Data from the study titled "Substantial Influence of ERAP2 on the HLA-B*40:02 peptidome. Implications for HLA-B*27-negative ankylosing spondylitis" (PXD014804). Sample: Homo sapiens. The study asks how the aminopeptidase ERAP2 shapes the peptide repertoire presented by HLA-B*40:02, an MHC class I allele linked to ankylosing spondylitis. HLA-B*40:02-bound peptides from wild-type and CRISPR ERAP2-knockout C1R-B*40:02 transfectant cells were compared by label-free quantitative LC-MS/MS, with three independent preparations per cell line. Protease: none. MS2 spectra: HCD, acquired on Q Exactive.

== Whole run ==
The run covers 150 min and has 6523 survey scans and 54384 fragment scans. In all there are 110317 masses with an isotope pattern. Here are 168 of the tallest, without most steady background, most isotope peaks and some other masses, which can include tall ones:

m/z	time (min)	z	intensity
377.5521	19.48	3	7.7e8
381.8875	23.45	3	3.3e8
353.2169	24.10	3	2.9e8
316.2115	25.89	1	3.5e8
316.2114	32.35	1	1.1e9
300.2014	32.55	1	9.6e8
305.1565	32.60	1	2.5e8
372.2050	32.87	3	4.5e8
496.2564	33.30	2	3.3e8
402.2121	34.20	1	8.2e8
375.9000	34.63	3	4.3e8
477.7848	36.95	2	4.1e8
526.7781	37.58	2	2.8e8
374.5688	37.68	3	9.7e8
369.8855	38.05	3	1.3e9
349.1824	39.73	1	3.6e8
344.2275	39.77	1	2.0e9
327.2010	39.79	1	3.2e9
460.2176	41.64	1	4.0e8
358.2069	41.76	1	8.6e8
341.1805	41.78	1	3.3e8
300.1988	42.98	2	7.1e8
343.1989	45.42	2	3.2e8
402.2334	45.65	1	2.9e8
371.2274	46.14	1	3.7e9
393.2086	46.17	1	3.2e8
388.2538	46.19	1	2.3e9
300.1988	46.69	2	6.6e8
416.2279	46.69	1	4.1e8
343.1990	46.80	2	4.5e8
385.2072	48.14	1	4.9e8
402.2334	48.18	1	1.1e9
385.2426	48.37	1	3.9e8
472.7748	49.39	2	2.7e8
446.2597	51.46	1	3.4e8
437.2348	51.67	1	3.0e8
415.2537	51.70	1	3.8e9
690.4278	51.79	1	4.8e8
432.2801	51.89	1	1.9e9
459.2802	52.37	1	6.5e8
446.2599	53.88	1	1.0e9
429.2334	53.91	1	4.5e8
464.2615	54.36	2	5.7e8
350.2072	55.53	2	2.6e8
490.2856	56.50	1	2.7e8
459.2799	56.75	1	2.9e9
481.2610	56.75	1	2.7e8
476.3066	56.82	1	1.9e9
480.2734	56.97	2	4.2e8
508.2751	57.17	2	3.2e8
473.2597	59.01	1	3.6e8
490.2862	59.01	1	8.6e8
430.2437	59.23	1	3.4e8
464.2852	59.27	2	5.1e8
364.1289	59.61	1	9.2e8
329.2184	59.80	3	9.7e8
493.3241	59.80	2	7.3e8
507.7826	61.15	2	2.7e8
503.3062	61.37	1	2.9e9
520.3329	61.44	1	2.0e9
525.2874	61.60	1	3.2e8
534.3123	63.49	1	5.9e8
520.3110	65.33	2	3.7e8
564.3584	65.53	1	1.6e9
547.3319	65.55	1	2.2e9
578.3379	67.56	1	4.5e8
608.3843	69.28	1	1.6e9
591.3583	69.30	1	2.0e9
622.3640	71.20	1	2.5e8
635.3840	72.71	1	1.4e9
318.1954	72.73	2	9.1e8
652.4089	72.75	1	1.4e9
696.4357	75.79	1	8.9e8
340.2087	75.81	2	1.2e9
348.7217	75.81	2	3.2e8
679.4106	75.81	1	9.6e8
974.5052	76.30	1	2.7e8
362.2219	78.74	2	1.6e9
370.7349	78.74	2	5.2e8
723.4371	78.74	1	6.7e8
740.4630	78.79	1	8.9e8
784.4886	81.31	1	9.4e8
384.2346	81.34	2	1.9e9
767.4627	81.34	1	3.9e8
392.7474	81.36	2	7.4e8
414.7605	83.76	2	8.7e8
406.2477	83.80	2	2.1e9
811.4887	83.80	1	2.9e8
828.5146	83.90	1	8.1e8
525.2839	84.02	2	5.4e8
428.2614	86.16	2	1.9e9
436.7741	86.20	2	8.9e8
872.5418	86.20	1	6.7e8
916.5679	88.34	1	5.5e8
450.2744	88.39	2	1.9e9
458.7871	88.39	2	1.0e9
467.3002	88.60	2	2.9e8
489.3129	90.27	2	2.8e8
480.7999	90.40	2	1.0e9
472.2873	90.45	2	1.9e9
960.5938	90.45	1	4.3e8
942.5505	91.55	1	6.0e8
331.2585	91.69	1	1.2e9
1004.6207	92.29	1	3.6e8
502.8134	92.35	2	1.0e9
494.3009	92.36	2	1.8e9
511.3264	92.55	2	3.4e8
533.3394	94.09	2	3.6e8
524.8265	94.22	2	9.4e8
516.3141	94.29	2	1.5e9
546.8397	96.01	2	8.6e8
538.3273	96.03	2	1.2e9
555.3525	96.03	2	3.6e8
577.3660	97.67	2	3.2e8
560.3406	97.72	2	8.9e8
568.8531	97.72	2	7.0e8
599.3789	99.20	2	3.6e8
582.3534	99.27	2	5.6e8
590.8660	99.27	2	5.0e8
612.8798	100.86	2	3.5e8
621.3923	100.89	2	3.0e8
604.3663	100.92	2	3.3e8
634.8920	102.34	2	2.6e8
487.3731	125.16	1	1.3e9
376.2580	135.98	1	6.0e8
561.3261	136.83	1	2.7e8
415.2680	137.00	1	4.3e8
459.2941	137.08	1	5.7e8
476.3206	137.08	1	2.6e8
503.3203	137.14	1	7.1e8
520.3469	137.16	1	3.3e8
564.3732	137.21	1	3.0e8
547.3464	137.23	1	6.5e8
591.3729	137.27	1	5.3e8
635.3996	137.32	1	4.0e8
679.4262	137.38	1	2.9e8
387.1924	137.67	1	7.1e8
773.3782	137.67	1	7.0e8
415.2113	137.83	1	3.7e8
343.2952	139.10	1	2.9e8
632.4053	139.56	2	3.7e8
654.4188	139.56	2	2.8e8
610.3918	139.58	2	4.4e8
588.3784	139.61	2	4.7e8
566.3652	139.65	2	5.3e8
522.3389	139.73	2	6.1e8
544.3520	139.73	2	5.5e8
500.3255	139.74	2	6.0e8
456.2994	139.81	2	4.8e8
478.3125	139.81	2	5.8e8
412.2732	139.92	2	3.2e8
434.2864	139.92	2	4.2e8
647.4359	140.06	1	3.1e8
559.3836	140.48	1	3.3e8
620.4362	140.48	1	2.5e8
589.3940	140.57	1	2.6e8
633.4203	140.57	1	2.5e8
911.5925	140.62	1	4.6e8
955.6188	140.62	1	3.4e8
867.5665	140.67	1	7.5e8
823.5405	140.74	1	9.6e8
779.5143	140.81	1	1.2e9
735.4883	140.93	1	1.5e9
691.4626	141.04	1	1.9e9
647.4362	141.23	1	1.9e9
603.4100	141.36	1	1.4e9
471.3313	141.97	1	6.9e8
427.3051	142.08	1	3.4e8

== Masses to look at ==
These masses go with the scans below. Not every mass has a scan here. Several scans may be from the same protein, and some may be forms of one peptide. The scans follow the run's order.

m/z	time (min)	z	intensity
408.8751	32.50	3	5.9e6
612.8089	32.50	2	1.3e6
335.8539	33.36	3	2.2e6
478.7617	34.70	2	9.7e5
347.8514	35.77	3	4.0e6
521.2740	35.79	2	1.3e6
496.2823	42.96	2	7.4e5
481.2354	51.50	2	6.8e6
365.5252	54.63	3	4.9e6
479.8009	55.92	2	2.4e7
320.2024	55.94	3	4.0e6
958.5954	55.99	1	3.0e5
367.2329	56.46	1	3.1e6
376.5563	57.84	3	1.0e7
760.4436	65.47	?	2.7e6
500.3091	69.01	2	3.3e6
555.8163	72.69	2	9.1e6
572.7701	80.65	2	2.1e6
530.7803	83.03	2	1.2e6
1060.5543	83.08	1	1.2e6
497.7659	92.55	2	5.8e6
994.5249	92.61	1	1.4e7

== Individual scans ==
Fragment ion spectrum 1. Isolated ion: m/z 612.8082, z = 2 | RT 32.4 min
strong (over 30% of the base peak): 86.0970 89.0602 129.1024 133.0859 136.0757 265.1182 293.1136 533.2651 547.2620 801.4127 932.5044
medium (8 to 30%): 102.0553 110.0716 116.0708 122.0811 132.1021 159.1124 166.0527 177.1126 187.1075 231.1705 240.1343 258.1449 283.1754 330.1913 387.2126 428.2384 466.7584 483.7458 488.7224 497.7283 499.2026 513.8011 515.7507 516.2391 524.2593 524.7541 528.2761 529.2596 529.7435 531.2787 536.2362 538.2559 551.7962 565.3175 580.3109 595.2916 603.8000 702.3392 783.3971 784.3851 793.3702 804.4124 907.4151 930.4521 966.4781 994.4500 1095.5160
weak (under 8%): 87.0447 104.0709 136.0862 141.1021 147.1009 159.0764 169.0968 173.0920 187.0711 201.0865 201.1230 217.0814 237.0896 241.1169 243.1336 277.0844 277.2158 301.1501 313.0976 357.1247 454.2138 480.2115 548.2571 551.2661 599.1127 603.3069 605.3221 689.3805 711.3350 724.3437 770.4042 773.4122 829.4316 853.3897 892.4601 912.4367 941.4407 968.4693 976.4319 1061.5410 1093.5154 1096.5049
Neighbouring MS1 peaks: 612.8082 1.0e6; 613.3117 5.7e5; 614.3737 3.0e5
Labelled peaks:
132.1021 y1
231.1705 y2
689.3805 y6
804.4124 y7
932.5044 y8
466.7584 y8++
1061.5410 y9
531.2787 y9++
293.1136 b2
536.2362 b4
793.3702 b6
907.4151 b7
454.2138 b7++
994.4500 b8
497.7283 b8++
1093.5154 b9
547.2620 b9++
976.4319 b8-H2O
488.7224 b8-H2O++
538.2559 b9-H2O++
265.1182 a2
603.8000 parent-H2O++
301.1501 int. NSV
86.0970 immonium L/I
102.0553 immonium E
136.0757 immonium Y
Candidate: YEKDKENSVL
Probability correct: 99%
Source protein: Protein phosphatase 1L (PPM1L, Q5SGD2)

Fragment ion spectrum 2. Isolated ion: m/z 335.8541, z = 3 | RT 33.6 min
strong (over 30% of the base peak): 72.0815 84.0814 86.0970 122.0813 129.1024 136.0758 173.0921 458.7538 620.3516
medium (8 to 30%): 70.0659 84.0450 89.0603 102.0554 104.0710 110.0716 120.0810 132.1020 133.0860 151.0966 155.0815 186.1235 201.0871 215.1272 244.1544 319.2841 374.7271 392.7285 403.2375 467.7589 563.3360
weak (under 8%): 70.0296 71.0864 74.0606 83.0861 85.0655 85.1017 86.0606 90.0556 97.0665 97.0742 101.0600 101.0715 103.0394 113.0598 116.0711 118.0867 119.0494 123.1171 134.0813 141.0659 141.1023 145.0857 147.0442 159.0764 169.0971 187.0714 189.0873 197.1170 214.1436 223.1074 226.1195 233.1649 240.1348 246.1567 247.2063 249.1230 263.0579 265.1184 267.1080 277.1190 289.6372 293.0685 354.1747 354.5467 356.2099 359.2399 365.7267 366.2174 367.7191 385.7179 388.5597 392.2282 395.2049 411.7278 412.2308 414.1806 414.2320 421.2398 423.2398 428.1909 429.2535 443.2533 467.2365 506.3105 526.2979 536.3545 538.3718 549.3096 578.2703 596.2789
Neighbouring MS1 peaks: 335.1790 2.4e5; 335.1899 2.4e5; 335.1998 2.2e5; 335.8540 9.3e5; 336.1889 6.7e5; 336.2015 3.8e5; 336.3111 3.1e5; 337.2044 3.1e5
Labelled peaks:
90.0556 y1
246.1567 y2
359.2399 y3
506.3105 y4
563.3360 y5
620.3516 y6
374.7271 y7++
403.2375 y8++
467.7589 y9++
201.0871 b2
458.7538 b9++
366.2174 y7-NH3++
173.0921 a2
84.0450 immonium E-H2O
84.0814 immonium K-NH3
86.0970 immonium L/I
102.0554 immonium E
120.0810 immonium F
Candidate: AEGKGGFIRA
Probability correct: 99%
Source protein: F-box DNA helicase 1 (FBH1, Q8NFZ0)

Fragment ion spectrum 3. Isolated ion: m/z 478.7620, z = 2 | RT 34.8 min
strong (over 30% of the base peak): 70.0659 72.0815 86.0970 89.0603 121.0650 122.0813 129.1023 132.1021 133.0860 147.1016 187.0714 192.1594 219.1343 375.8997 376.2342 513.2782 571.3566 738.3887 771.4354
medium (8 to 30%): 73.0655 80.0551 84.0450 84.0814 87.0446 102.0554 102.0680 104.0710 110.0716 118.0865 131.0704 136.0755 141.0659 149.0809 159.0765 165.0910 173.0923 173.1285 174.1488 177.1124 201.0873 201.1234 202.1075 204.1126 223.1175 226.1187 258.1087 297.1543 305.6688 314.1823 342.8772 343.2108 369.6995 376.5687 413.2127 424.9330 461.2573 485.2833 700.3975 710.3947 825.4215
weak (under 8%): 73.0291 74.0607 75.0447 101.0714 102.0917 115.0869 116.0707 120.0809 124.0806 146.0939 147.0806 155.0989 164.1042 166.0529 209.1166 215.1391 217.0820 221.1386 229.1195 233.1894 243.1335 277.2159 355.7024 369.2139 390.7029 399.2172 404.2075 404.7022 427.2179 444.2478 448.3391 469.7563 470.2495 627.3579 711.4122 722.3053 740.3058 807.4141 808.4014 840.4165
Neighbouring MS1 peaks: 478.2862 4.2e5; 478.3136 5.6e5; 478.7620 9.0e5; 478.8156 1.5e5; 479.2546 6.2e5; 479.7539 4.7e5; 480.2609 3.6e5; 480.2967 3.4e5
Labelled peaks:
132.1021 y1
219.1343 y2
444.2478 y4
229.1195 b2
513.2782 b5
305.6688 b6++
738.3887 b7
369.6995 b7++
825.4215 b8
413.2127 b8++
427.2179 y4-NH3
710.3947 y7-H2O
355.7024 y7-H2O++
840.4165 y8-NH3
297.1543 b6-NH3++
807.4141 b8-H2O
808.4014 b8-NH3
404.2075 b8-H2O++
404.7022 b8-NH3++
201.1234 a2
485.2833 a5
469.7563 parent-H2O++
470.2495 parent-NH3++
226.1187 int. GAP
70.0659 immonium P
72.0815 immonium V
84.0450 immonium E-H2O
86.0970 immonium L/I
101.0714 immonium Q
102.0554 immonium E
Candidate: VERGAPQSL
Probability correct: 99%
Source protein: Disco-interacting protein 2 homolog B (DIP2B, Q9P265)

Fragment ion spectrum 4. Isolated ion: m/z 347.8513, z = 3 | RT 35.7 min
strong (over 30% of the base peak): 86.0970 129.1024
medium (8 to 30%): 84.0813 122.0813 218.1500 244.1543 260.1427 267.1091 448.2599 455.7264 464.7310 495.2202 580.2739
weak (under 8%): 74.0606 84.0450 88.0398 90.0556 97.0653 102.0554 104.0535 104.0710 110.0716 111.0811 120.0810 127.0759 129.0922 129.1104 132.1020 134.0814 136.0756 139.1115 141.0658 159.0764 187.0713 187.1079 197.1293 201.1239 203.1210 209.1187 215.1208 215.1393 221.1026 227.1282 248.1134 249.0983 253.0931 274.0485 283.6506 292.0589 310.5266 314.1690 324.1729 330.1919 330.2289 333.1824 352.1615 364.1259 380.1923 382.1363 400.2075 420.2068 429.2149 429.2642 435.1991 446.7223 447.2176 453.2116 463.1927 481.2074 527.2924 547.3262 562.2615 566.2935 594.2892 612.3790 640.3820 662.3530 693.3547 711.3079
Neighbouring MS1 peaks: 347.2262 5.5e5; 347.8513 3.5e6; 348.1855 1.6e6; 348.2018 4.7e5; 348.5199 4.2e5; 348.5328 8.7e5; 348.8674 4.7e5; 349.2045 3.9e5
Labelled peaks:
90.0556 y1
218.1500 y2
448.2599 y4
547.3262 y5
662.3530 y6
400.2075 y7++
464.7310 y8++
380.1923 b3
495.2202 b4
248.1134 b4++
594.2892 b5
693.3547 b6
201.1239 y2-NH3
455.7264 y8-H2O++
215.1393 a2
566.2935 a5
314.1690 int. DVV
352.1615 int. HDV
364.1259 int. EHD-H2O
382.1363 int. EHD
481.2074 int. EHDV
84.0450 immonium E-H2O
84.0813 immonium K-NH3
86.0970 immonium L/I
88.0398 immonium D
102.0554 immonium E
104.0535 immonium M
110.0716 immonium H
Candidate: IEHDVVMKA
Probability correct: 99%
Source protein: Leydig cell tumor 10 kDa protein homolog (C19orf53, Q9UNZ5)

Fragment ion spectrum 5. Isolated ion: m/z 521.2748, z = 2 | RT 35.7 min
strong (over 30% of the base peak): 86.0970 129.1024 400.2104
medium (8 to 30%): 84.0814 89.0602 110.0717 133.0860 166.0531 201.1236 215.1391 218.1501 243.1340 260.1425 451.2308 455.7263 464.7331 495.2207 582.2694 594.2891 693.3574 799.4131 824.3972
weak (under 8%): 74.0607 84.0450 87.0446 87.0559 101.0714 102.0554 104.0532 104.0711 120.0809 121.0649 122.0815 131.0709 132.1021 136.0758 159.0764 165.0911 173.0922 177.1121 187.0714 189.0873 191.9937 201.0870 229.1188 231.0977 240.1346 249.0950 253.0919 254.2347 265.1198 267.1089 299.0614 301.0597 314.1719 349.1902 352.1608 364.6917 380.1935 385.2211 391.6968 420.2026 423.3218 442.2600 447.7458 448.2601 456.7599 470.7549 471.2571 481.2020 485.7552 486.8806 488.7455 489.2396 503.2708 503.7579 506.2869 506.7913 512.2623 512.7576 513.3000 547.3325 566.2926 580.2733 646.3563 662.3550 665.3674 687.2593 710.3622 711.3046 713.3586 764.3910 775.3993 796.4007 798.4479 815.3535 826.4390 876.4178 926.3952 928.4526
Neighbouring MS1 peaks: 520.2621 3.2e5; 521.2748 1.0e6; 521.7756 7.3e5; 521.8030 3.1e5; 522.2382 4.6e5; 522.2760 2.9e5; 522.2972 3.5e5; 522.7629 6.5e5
Same neutral mass as scan 4, in a different charge state and at about the same time. The peaks in common include that scan's b5, b6, y2, y4, y5, y6, y7++ and y8++.
Labelled peaks:
218.1501 y2
349.1902 y3
448.2601 y4
547.3325 y5
662.3550 y6
799.4131 y7
400.2104 y7++
928.4526 y8
464.7331 y8++
243.1340 b2
380.1935 b3
495.2207 b4
594.2891 b5
693.3574 b6
824.3972 b7
201.1236 y2-NH3
391.6968 y7-NH3++
455.7263 y8-H2O++
215.1391 a2
566.2926 a5
796.4007 a7
512.7576 parent-NH3++
253.0919 int. HD
260.1425 int. MK
267.1089 int. EH
314.1719 int. DVV
352.1608 int. HDV
451.2308 int. HDVV
481.2020 int. EHDV
84.0450 immonium E-H2O
84.0814 immonium K-NH3
86.0970 immonium L/I
102.0554 immonium E
104.0532 immonium M
110.0717 immonium H
Candidate: IEHDVVMKA
Probability correct: 99%
Source protein: Leydig cell tumor 10 kDa protein homolog (C19orf53, Q9UNZ5)

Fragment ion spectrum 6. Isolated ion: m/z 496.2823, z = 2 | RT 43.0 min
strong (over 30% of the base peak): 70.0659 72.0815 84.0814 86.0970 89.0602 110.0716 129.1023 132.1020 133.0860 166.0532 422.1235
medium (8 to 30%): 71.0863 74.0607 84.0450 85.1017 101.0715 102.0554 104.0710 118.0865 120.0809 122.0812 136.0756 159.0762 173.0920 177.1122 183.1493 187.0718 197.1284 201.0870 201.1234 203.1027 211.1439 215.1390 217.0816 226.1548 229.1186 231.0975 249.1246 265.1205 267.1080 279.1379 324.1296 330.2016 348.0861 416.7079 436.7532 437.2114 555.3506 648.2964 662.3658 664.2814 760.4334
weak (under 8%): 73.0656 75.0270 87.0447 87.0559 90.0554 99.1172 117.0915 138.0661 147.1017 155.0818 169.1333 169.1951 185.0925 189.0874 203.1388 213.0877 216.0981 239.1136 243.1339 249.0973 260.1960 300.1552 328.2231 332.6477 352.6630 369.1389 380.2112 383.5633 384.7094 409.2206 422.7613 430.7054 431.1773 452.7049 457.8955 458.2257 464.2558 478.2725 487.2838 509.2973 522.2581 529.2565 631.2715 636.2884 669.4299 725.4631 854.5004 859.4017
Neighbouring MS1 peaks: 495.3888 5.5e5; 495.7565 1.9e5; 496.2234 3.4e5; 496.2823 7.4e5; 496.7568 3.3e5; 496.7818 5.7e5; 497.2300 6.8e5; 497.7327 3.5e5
Labelled peaks:
330.2016 y3
555.3506 y5
725.4631 y7
854.5004 y8
267.1080 b2
324.1296 b3
437.2114 b4
662.3658 b6
380.2112 b7++
436.7532 b8++
102.0554 y1-H2O
215.1390 y2-H2O
249.0973 b2-H2O
239.1136 a2
409.2206 a4
487.2838 parent-H2O++
300.1552 int. EGL
70.0659 immonium P
74.0607 immonium T
84.0450 immonium E-H2O
84.0814 immonium K-NH3
86.0970 immonium L/I
110.0716 immonium H
Candidate: HEGLPKPLT
Probability correct: 99%
Source protein: HLA class I histocompatibility antigen, B alpha chain (HLA-B, P01889) (or a close relative)

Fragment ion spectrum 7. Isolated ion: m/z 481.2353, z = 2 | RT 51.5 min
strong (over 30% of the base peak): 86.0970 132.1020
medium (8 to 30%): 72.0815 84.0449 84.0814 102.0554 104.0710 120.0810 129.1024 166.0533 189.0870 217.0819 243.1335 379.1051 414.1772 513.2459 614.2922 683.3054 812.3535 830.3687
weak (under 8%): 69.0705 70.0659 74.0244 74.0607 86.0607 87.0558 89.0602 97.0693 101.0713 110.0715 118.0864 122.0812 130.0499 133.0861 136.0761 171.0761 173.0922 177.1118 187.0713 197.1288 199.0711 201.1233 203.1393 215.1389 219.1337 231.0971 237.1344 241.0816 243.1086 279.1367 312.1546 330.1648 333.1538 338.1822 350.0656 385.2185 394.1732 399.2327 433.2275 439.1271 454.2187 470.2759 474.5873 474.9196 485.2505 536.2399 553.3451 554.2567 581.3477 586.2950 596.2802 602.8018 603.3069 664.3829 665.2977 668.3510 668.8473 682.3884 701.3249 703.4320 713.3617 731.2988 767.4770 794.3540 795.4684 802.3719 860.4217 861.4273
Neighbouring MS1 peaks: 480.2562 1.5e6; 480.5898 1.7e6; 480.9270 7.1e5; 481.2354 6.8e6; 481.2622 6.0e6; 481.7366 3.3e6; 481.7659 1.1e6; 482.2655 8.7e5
Labelled peaks:
132.1020 y1
414.1772 b3
513.2459 b4
614.2922 b5
701.3249 b6
830.3687 b7
243.1335 y2-H2O
330.1648 y3-H2O
596.2802 b5-H2O
812.3535 b7-H2O
485.2505 a4
586.2950 a5
802.3719 a7
171.0761 int. TS-H2O
189.0870 int. TS
199.0711 int. SE-H2O
201.1233 int. VT
217.0819 int. SE
237.1344 int. HV
338.1822 int. HVT
72.0815 immonium V
74.0607 immonium T
84.0449 immonium E-H2O
86.0970 immonium L/I
102.0554 immonium E
110.0715 immonium H
120.0810 immonium F
Candidate: FEHVTSEI
Probability correct: 95%
Source protein: 26S proteasome non-ATPase regulatory subunit 7 (PSMD7, P51665)

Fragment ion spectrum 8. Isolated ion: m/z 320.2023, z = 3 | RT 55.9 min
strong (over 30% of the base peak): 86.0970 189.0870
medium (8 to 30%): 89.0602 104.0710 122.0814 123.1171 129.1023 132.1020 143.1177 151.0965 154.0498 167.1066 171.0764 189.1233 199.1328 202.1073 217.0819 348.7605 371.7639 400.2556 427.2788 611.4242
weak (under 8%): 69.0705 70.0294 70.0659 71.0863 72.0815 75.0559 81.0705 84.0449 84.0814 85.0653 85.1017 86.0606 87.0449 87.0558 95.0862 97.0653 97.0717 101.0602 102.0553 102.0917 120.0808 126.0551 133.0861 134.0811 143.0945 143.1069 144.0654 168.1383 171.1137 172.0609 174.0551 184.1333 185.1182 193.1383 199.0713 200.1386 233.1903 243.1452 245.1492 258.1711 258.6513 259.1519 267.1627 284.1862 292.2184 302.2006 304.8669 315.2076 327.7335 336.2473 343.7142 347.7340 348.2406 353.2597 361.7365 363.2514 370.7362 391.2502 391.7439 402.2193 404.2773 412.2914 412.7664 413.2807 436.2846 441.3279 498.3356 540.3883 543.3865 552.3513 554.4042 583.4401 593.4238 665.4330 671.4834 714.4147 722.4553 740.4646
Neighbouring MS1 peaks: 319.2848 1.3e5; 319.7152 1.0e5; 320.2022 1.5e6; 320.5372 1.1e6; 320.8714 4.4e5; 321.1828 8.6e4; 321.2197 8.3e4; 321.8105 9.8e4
Labelled peaks:
132.1020 y1
189.1233 y2
543.3865 y5
671.4834 y6
336.2473 y6++
371.7639 y7++
436.2846 y8++
217.0819 b2
171.1137 y2-H2O
327.7335 y6-NH3++
363.2514 y7-NH3++
427.2788 y8-H2O++
199.0713 b2-H2O
189.0870 a2
412.2914 int. KLLG
84.0449 immonium E-H2O
84.0814 immonium K-NH3
86.0970 immonium L/I
102.0553 immonium E
Candidate: SEAKKLLGL
Probability correct: 99%
Source protein: Nuclear autoantigenic sperm protein (NASP, P49321)

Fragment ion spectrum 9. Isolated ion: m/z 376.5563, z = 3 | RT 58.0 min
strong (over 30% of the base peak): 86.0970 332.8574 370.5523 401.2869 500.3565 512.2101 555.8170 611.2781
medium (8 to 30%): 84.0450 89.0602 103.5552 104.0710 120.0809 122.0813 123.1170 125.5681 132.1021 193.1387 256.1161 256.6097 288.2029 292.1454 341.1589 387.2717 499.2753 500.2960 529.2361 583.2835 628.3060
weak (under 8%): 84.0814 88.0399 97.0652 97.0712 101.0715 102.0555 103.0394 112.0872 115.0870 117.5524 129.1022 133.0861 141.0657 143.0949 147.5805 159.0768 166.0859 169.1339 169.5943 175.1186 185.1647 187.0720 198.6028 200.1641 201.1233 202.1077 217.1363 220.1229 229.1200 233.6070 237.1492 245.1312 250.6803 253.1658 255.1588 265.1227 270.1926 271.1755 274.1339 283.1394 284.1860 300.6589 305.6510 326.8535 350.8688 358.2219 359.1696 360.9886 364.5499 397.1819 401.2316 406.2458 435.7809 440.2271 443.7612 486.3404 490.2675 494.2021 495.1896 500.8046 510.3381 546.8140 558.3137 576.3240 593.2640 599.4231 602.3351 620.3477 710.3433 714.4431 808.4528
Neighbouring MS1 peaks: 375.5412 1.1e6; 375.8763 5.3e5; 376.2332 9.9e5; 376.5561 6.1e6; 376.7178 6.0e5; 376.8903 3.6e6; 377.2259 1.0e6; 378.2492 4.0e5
Labelled peaks:
132.1021 y1
288.2029 y2
401.2869 y3
500.3565 y4
250.6803 y4++
599.4231 y5
714.4431 y6
435.7809 y7++
500.2960 y8++
529.2361 b4
265.1227 b4++
628.3060 b5
270.1926 y2-H2O
271.1755 y2-NH3
397.1819 b3-NH3
198.6028 b3-H2O++
512.2101 b4-NH3
256.1161 b4-H2O++
256.6097 b4-NH3++
611.2781 b5-NH3
305.6510 b5-H2O++
710.3433 b6-NH3
490.2675 b8-NH3++
101.0715 a1
370.5523 parent-H2O+++
84.0450 immonium E-H2O
86.0970 immonium L/I
88.0399 immonium D
102.0555 immonium E
112.0872 immonium R-NH3
Candidate: QERDVVIRL
Probability correct: 99%
Source protein: SWI/SNF-related matrix-associated actin-dependent regulator of chromatin subfamily A containing DEAD/H box 1 (SMARCAD1, Q9H4L7)

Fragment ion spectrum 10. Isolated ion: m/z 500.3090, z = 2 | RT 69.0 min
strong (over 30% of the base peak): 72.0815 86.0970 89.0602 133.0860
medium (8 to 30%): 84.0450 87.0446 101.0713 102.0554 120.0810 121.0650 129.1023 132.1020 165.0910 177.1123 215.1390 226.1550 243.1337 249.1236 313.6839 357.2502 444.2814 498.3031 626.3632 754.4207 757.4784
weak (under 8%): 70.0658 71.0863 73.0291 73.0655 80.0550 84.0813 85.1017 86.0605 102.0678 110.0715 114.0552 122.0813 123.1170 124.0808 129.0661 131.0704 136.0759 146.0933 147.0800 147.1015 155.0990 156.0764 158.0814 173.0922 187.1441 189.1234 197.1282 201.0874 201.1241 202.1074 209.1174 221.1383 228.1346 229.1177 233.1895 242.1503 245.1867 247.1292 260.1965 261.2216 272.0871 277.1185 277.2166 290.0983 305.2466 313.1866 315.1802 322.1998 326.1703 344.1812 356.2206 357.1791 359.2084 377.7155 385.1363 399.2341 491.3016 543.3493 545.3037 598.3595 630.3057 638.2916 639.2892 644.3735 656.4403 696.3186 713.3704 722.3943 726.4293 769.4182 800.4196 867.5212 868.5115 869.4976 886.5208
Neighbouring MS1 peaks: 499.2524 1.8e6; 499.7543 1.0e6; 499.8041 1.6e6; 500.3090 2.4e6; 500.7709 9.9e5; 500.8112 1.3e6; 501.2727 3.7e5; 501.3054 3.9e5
Labelled peaks:
132.1020 y1
260.1965 y2
357.2502 y3
444.2814 y4
543.3493 y5
656.4403 y6
757.4784 y7
886.5208 y8
243.1337 b2
344.1812 b3
868.5115 b8
869.4976 y8-NH3
326.1703 b3-H2O
215.1390 a2
491.3016 parent-H2O++
313.1866 int. SPK
70.0658 immonium P
72.0815 immonium V
84.0450 immonium E-H2O
84.0813 immonium K-NH3
86.0970 immonium L/I
102.0554 immonium E
Candidate: LETLVSPKL
Probability correct: 99%
Source protein: ETS domain-containing protein Elk-4 (ELK4, P28324)

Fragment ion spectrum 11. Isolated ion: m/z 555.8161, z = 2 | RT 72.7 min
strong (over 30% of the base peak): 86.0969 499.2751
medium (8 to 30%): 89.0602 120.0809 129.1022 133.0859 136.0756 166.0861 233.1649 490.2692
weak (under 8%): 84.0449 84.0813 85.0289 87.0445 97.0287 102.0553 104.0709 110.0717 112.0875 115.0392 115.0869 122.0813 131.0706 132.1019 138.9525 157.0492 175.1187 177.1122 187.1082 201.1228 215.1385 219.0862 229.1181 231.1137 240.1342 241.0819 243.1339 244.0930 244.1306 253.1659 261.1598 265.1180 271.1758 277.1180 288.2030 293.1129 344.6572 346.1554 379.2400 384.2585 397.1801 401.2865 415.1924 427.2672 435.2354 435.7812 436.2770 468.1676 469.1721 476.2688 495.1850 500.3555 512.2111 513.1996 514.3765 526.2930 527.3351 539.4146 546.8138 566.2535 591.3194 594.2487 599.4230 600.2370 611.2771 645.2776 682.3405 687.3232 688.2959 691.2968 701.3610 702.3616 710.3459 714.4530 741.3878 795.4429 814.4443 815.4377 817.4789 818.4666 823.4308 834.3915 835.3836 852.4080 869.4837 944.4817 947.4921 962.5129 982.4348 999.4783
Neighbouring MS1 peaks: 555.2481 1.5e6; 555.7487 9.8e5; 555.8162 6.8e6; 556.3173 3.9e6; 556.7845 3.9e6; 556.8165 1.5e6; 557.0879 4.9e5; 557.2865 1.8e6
Compared with scan 9, this peptide measures about 17.03 Da lighter. Shared peaks include scan 9's y1, y2, y3, y4, y5, y6 and y7++. Moved by the same mass: that scan's b4 to 512.2111, b5 to 611.2771.
Labelled peaks:
132.1019 y1
288.2030 y2
401.2865 y3
500.3555 y4
599.4230 y5
714.4530 y6
435.7812 y7++
241.0819 b2
397.1801 b3
512.2111 b4
611.2771 b5
710.3459 b6
823.4308 b7
490.2692 b8++
271.1758 y2-NH3
384.2585 y3-NH3
427.2672 y7-NH3++
495.1850 b4-NH3
594.2487 b5-NH3
962.5129 b8-NH3
84.0449 a1
546.8138 parent-H2O++
86.0969 immonium L/I
102.0553 immonium E
112.0875 immonium R-NH3
Candidate: (-17.03)-QERDVVIRL
Probability correct: 99%
Source protein: SWI/SNF-related matrix-associated actin-dependent regulator of chromatin subfamily A containing DEAD/H box 1 (SMARCAD1, Q9H4L7)

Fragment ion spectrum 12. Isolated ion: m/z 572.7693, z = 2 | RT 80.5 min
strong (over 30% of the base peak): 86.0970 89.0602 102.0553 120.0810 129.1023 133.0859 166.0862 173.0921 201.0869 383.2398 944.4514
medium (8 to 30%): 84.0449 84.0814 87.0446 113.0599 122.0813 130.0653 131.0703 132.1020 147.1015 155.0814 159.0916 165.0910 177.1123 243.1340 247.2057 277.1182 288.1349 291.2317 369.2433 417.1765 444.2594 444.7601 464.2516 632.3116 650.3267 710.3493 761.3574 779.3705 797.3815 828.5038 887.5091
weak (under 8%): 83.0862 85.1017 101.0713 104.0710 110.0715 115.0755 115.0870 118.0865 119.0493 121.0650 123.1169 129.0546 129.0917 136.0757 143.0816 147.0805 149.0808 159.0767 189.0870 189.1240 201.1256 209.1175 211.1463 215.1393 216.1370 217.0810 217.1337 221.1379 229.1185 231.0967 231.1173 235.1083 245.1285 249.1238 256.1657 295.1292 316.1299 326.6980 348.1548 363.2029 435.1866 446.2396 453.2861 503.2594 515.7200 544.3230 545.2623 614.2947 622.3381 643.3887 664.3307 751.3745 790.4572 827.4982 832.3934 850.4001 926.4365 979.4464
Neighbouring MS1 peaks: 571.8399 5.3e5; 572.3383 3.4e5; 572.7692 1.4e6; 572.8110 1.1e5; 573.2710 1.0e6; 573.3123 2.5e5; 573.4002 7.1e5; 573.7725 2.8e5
Labelled peaks:
166.0862 y1
295.1292 y2
710.3493 y5
797.3815 y6
944.4514 y7
201.0869 b2
348.1548 b3
435.1866 b4
664.3307 b6
850.4001 b7
979.4464 b8
277.1182 y2-H2O
779.3705 y6-H2O
926.4365 y7-H2O
417.1765 b4-H2O
832.3934 b7-H2O
173.0921 a2
363.2029 int. FSK
464.2516 int. FSKT
503.2594 int. SKTW
84.0449 immonium E-H2O
84.0814 immonium K-NH3
102.0553 immonium E
120.0810 immonium F
159.0916 immonium W
Candidate: AEFSKTWEF
Probability correct: 99%
Source protein: Protein phosphatase 1L (PPM1L, Q5SGD2)

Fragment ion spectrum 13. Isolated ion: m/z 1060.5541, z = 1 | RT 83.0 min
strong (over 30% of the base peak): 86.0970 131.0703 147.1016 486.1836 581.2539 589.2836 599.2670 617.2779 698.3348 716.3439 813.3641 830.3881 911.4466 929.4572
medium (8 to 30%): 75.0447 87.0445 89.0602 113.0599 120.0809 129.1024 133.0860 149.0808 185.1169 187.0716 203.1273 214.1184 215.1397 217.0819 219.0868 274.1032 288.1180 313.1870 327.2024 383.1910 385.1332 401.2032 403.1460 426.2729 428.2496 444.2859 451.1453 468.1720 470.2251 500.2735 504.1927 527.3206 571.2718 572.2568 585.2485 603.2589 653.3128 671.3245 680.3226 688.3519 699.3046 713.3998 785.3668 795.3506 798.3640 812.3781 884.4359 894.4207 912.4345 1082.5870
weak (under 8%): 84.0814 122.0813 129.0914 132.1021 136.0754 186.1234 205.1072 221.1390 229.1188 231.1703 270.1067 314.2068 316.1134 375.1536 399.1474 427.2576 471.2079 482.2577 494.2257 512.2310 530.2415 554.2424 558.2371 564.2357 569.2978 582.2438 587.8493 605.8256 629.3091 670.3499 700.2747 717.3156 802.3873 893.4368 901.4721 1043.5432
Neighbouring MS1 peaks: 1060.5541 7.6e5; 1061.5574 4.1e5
Labelled peaks:
132.1021 y1
231.1703 y2
444.2859 y4
217.0819 b2
274.1032 b3
403.1460 b4
504.1927 b5
617.2779 b6
716.3439 b7
830.3881 b8
929.4572 b9
327.2024 y3-H2O
426.2729 y4-H2O
486.1836 b5-H2O
599.2670 b6-H2O
698.3348 b7-H2O
812.3781 b8-H2O
813.3641 b8-NH3
911.4466 b9-H2O
912.4345 b9-NH3
375.1536 a4
589.2836 a6
688.3519 a7
186.1234 int. VN-CO
187.0716 int. EG
214.1184 int. VN
215.1397 int. TI
270.1067 int. GET-H2O
288.1180 int. GET
313.1870 int. VNV
314.2068 int. TIV
316.1134 int. EGE
401.2032 int. GETI
428.2496 int. TIVN
86.0970 immonium L/I
Candidate: SEGETIVNVL
Probability correct: 99%
Source protein: Disco-interacting protein 2 homolog B (DIP2B, Q9P265)

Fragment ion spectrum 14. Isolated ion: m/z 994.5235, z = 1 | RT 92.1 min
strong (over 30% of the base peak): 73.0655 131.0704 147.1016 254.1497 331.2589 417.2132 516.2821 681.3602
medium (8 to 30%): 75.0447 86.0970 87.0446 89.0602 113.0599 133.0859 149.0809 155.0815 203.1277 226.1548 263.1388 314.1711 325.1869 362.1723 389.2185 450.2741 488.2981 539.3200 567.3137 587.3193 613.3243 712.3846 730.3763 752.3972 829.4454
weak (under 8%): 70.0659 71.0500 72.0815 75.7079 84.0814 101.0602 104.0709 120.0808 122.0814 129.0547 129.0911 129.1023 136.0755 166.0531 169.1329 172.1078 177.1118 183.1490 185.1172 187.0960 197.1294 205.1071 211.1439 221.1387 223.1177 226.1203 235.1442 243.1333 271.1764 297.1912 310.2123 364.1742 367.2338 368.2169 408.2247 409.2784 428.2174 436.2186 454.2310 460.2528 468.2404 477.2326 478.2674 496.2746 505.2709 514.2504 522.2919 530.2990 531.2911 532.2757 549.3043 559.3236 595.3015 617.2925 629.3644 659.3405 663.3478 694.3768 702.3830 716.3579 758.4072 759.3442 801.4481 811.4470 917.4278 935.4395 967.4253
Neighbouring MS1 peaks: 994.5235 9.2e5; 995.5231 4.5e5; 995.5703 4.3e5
Labelled peaks:
428.2174 y3
681.3602 y6
752.3972 y7
243.1333 b2
314.1711 b3
468.2404 b5
567.3137 b6
730.3763 b7
829.4454 b8
549.3043 b6-H2O
539.3200 a6
702.3830 a7
801.4481 a8
226.1203 int. APG
254.1497 int. PGV
325.1869 int. APGV
417.2132 int. PGVY
516.2821 int. PGVYV
70.0659 immonium P
72.0815 immonium V
86.0970 immonium L/I
120.0808 immonium F
136.0755 immonium Y
Candidate: LEAPGVYVF
Probability correct: 99%
Source protein: COP9 signalosome complex subunit 7a (COPS7A, Q9UBW8) (or a close relative)

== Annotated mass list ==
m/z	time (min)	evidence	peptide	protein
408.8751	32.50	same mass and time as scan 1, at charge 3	YEKDKENSVL	PPM1L
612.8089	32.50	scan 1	YEKDKENSVL	PPM1L
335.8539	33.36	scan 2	AEGKGGFIRA	FBH1
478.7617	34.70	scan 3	VERGAPQSL	DIP2B
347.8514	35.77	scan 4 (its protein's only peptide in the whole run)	IEHDVVMKA	C19orf53 (rests on one peptide)
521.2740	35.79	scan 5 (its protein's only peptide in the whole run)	IEHDVVMKA	C19orf53 (rests on one peptide)
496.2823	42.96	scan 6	HEGLPKPLT	HLA-B (or a close relative)
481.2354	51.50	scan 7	FEHVTSEI	PSMD7
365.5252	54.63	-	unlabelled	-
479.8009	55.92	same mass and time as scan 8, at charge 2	SEAKKLLGL	NASP
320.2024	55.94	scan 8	SEAKKLLGL	NASP
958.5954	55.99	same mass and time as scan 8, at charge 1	SEAKKLLGL	NASP
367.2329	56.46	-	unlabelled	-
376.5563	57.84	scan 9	QERDVVIRL	SMARCAD1
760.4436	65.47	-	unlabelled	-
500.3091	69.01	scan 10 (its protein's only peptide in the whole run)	LETLVSPKL	ELK4 (rests on one peptide)
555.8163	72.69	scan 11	(-17.03)-QERDVVIRL	SMARCAD1
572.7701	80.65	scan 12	AEFSKTWEF	PPM1L
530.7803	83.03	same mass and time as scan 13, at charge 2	SEGETIVNVL	DIP2B
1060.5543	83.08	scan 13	SEGETIVNVL	DIP2B
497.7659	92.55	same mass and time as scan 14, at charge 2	LEAPGVYVF	COPS7A (or a close relative)
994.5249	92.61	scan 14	LEAPGVYVF	COPS7A (or a close relative)

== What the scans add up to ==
- Scans 1 and 12: 2 peptides of Protein phosphatase 1L (PPM1L, Q5SGD2). These scans cover residues 80-88 and 154-163 of its 360 residues.
- Scans 3 and 13: 2 peptides of Disco-interacting protein 2 homolog B (DIP2B, Q9P265). These scans cover residues 550-559 and 1352-1360 of its 1576 residues.